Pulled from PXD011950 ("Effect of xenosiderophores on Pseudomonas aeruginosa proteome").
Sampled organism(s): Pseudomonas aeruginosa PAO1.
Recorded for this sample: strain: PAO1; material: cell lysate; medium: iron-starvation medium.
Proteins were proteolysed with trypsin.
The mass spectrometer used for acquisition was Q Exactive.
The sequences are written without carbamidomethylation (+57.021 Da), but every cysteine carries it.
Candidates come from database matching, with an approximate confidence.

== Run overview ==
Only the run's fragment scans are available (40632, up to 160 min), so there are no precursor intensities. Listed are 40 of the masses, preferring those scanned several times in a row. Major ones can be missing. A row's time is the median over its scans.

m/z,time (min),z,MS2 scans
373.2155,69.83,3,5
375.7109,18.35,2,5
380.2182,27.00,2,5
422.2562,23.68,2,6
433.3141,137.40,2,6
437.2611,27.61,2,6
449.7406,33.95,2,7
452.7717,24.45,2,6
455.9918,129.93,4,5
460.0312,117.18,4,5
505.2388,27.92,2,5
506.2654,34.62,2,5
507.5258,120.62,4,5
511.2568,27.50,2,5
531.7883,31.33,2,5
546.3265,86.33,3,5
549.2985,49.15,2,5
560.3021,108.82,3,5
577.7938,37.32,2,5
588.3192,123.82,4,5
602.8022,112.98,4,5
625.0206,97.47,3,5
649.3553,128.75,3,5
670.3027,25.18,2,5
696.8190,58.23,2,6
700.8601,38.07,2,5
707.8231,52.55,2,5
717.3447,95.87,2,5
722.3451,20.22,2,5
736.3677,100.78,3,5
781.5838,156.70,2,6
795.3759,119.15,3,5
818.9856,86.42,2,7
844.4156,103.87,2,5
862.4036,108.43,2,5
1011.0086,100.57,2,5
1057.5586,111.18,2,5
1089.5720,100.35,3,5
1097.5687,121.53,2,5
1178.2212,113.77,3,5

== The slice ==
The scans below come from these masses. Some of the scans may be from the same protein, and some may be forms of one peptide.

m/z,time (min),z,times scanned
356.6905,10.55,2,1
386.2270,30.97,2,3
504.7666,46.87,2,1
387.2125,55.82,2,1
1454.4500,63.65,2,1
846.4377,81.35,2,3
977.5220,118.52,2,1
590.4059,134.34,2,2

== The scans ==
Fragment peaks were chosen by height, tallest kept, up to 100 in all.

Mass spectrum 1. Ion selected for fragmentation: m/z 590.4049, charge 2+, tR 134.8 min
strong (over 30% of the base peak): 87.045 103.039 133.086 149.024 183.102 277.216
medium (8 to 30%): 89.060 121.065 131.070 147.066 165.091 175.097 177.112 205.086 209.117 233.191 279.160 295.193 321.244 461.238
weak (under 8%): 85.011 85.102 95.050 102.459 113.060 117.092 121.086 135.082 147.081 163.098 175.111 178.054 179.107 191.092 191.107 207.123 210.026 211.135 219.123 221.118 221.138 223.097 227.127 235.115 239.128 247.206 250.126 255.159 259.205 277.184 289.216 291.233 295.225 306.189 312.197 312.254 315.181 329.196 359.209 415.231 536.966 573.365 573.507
Suggested sequence: not identified

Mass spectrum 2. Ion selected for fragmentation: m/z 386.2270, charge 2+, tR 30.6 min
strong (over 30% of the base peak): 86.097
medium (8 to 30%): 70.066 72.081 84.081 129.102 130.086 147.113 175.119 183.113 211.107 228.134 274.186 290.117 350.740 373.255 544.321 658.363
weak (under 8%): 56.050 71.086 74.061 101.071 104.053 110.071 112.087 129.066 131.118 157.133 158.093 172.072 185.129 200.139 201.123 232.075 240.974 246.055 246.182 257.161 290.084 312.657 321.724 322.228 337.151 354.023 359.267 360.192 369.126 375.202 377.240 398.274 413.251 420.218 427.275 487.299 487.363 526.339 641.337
Suggested sequence: LNGNVVR
Confidence in the match: high, 99%
Ions assigned:
175.119: y1 +R
274.186: y2 +V
373.255: y3 +V
487.299: y4 +N
544.321: y5 +G
658.363: y6 +N
228.134: b2 +LN
158.093: y1-17
641.337: y6-17
211.107: b2-17
200.139: a2
257.161: a3
172.072: internal NG
72.081: immonium V
86.097: immonium L/I
112.087: immonium R-17
Probably mixed in: AGGVKLVK/2 at m/z 386.26, with b2 129.066, y1 147.113, y2 246.182, y3 359.267, b5 413.251, y4 487.363, b6 526.339

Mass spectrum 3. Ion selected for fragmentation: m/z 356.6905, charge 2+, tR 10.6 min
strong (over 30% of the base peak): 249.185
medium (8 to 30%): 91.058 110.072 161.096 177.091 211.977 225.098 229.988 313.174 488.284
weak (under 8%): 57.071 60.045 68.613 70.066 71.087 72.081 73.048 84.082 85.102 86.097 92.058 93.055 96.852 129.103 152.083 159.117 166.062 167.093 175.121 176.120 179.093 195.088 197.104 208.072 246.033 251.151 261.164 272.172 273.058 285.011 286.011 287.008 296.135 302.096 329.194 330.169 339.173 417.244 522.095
Suggested sequence: none found

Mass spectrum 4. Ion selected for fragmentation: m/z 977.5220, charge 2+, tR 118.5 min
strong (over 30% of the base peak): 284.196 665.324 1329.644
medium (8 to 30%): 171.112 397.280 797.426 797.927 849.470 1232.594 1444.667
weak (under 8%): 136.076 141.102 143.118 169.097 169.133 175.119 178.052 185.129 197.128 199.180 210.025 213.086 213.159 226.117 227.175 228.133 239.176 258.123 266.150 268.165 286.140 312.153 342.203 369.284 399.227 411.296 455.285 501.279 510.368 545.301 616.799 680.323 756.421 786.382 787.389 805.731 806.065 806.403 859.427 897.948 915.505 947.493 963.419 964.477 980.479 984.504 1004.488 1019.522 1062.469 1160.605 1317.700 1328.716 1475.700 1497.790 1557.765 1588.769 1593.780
Suggested sequence: AVLLIDPPFEQADELQR
Confidence in the match: high, 99%
Ions assigned:
175.119: y1 +R
545.301: y4 +ELQ
859.427: y7 +QAD
1232.594: y10 +PFE
616.799: y10^2+
1329.644: y11 +P
665.324: y11^2+
1444.667: y12 +D
1557.765: y13 +I
171.112: b2 +AV
284.196: b3 +L
397.280: b4 +L
510.368: b5 +I
399.227: y3-17
143.118: a2
369.284: a4
199.180: internal LL-28
213.086: internal DP
213.159: internal VL
227.175: internal LL
342.203: internal LID
455.285: internal LLID

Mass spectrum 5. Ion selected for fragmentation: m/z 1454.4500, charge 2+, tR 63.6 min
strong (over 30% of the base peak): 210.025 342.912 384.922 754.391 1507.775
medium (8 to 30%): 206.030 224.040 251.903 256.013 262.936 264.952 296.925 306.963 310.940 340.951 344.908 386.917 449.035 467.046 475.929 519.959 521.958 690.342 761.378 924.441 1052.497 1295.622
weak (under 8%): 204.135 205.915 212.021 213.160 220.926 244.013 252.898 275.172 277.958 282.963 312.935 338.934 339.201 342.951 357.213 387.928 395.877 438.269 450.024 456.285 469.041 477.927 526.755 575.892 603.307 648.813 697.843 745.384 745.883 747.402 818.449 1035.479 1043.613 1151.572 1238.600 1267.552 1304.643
Suggested sequence: unassigned

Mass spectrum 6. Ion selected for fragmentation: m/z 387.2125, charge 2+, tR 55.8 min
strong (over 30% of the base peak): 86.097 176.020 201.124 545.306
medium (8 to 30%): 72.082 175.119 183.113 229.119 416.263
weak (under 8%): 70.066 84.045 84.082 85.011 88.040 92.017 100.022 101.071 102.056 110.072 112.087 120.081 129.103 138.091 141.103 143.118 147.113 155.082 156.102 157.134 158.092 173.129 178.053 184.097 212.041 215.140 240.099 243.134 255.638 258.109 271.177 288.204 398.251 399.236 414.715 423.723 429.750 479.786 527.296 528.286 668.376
Suggested sequence: LDGAEIR
Confidence in the match: very low, 30%
Ions assigned:
175.119: y1 +R
288.204: y2 +I
545.306: y5 +GAE
229.119: b2 +LD
158.092: y1-17
271.177: y2-17
399.236: y3-18
527.296: y5-18
528.286: y5-17
201.124: a2
215.140: internal EI-28
240.099: internal GAE-18
243.134: internal EI
258.109: internal GAE
84.045: immonium E-18
86.097: immonium L/I
88.040: immonium D
102.056: immonium E
112.087: immonium R-17

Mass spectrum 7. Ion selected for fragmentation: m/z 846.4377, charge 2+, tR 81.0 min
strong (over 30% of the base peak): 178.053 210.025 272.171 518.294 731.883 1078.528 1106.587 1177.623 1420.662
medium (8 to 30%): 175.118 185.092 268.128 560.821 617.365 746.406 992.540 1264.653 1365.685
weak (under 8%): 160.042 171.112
Suggested sequence: AASPTSANFVEVGQSVK
Confidence in the match: high, 99%
Ions assigned:
518.294: y5
617.365: y6 +V
746.406: y7 +E
992.540: y9 +FV
1106.587: y10 +N
1177.623: y11 +A
1264.653: y12 +S
731.883: y14^2+ +PT
185.092: internal SP

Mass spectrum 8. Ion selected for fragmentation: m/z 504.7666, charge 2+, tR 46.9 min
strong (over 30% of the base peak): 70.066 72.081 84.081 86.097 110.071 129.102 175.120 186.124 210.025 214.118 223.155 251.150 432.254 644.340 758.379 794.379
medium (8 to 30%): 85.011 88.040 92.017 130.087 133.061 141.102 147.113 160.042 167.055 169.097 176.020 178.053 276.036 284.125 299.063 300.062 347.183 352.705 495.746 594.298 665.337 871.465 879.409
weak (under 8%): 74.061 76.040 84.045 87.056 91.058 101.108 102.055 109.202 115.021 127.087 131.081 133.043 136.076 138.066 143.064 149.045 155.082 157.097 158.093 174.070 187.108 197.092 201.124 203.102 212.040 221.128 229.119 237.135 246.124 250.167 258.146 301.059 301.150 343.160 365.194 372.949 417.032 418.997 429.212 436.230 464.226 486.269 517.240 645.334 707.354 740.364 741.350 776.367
Suggested sequence: HLNPDGSLR
Confidence in the match: high, 98%
Ions assigned:
175.120: y1 +R
432.254: y4 +GSL
644.340: y6 +PD
758.379: y7 +N
871.465: y8 +L
436.230: y8^2+
251.150: b2 +HL
365.194: b3 +N
158.093: y1-17
740.364: y7-18
741.350: y7-17
347.183: b3-18
223.155: a2
258.146: internal GSL
70.066: immonium P
86.097: immonium L/I
87.056: immonium N
88.040: immonium D
110.071: immonium H

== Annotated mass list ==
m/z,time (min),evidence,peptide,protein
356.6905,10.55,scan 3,unknown,-
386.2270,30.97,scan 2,LNGNVVR,accB
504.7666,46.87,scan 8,HLNPDGSLR,rlmJ
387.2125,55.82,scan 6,LDGAEIR (only a guess),-
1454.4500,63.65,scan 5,unknown,-
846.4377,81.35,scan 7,AASPTSANFVEVGQSVK,accB
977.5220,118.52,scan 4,AVLLIDPPFEQADELQR,rlmJ
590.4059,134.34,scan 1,unknown,-

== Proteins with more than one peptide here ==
- Scans 2 and 7: 2 peptides of Biotin carboxyl carrier protein of acetyl-CoA carboxylase (accB, P37799). These scans cover residues 78-84 and 94-110 of its 156 residues.
- Scans 4 and 8: 2 peptides of Ribosomal RNA large subunit methyltransferase J (rlmJ, Q9HUF0). These scans cover residues 86-94 and 158-174 of its 278 residues.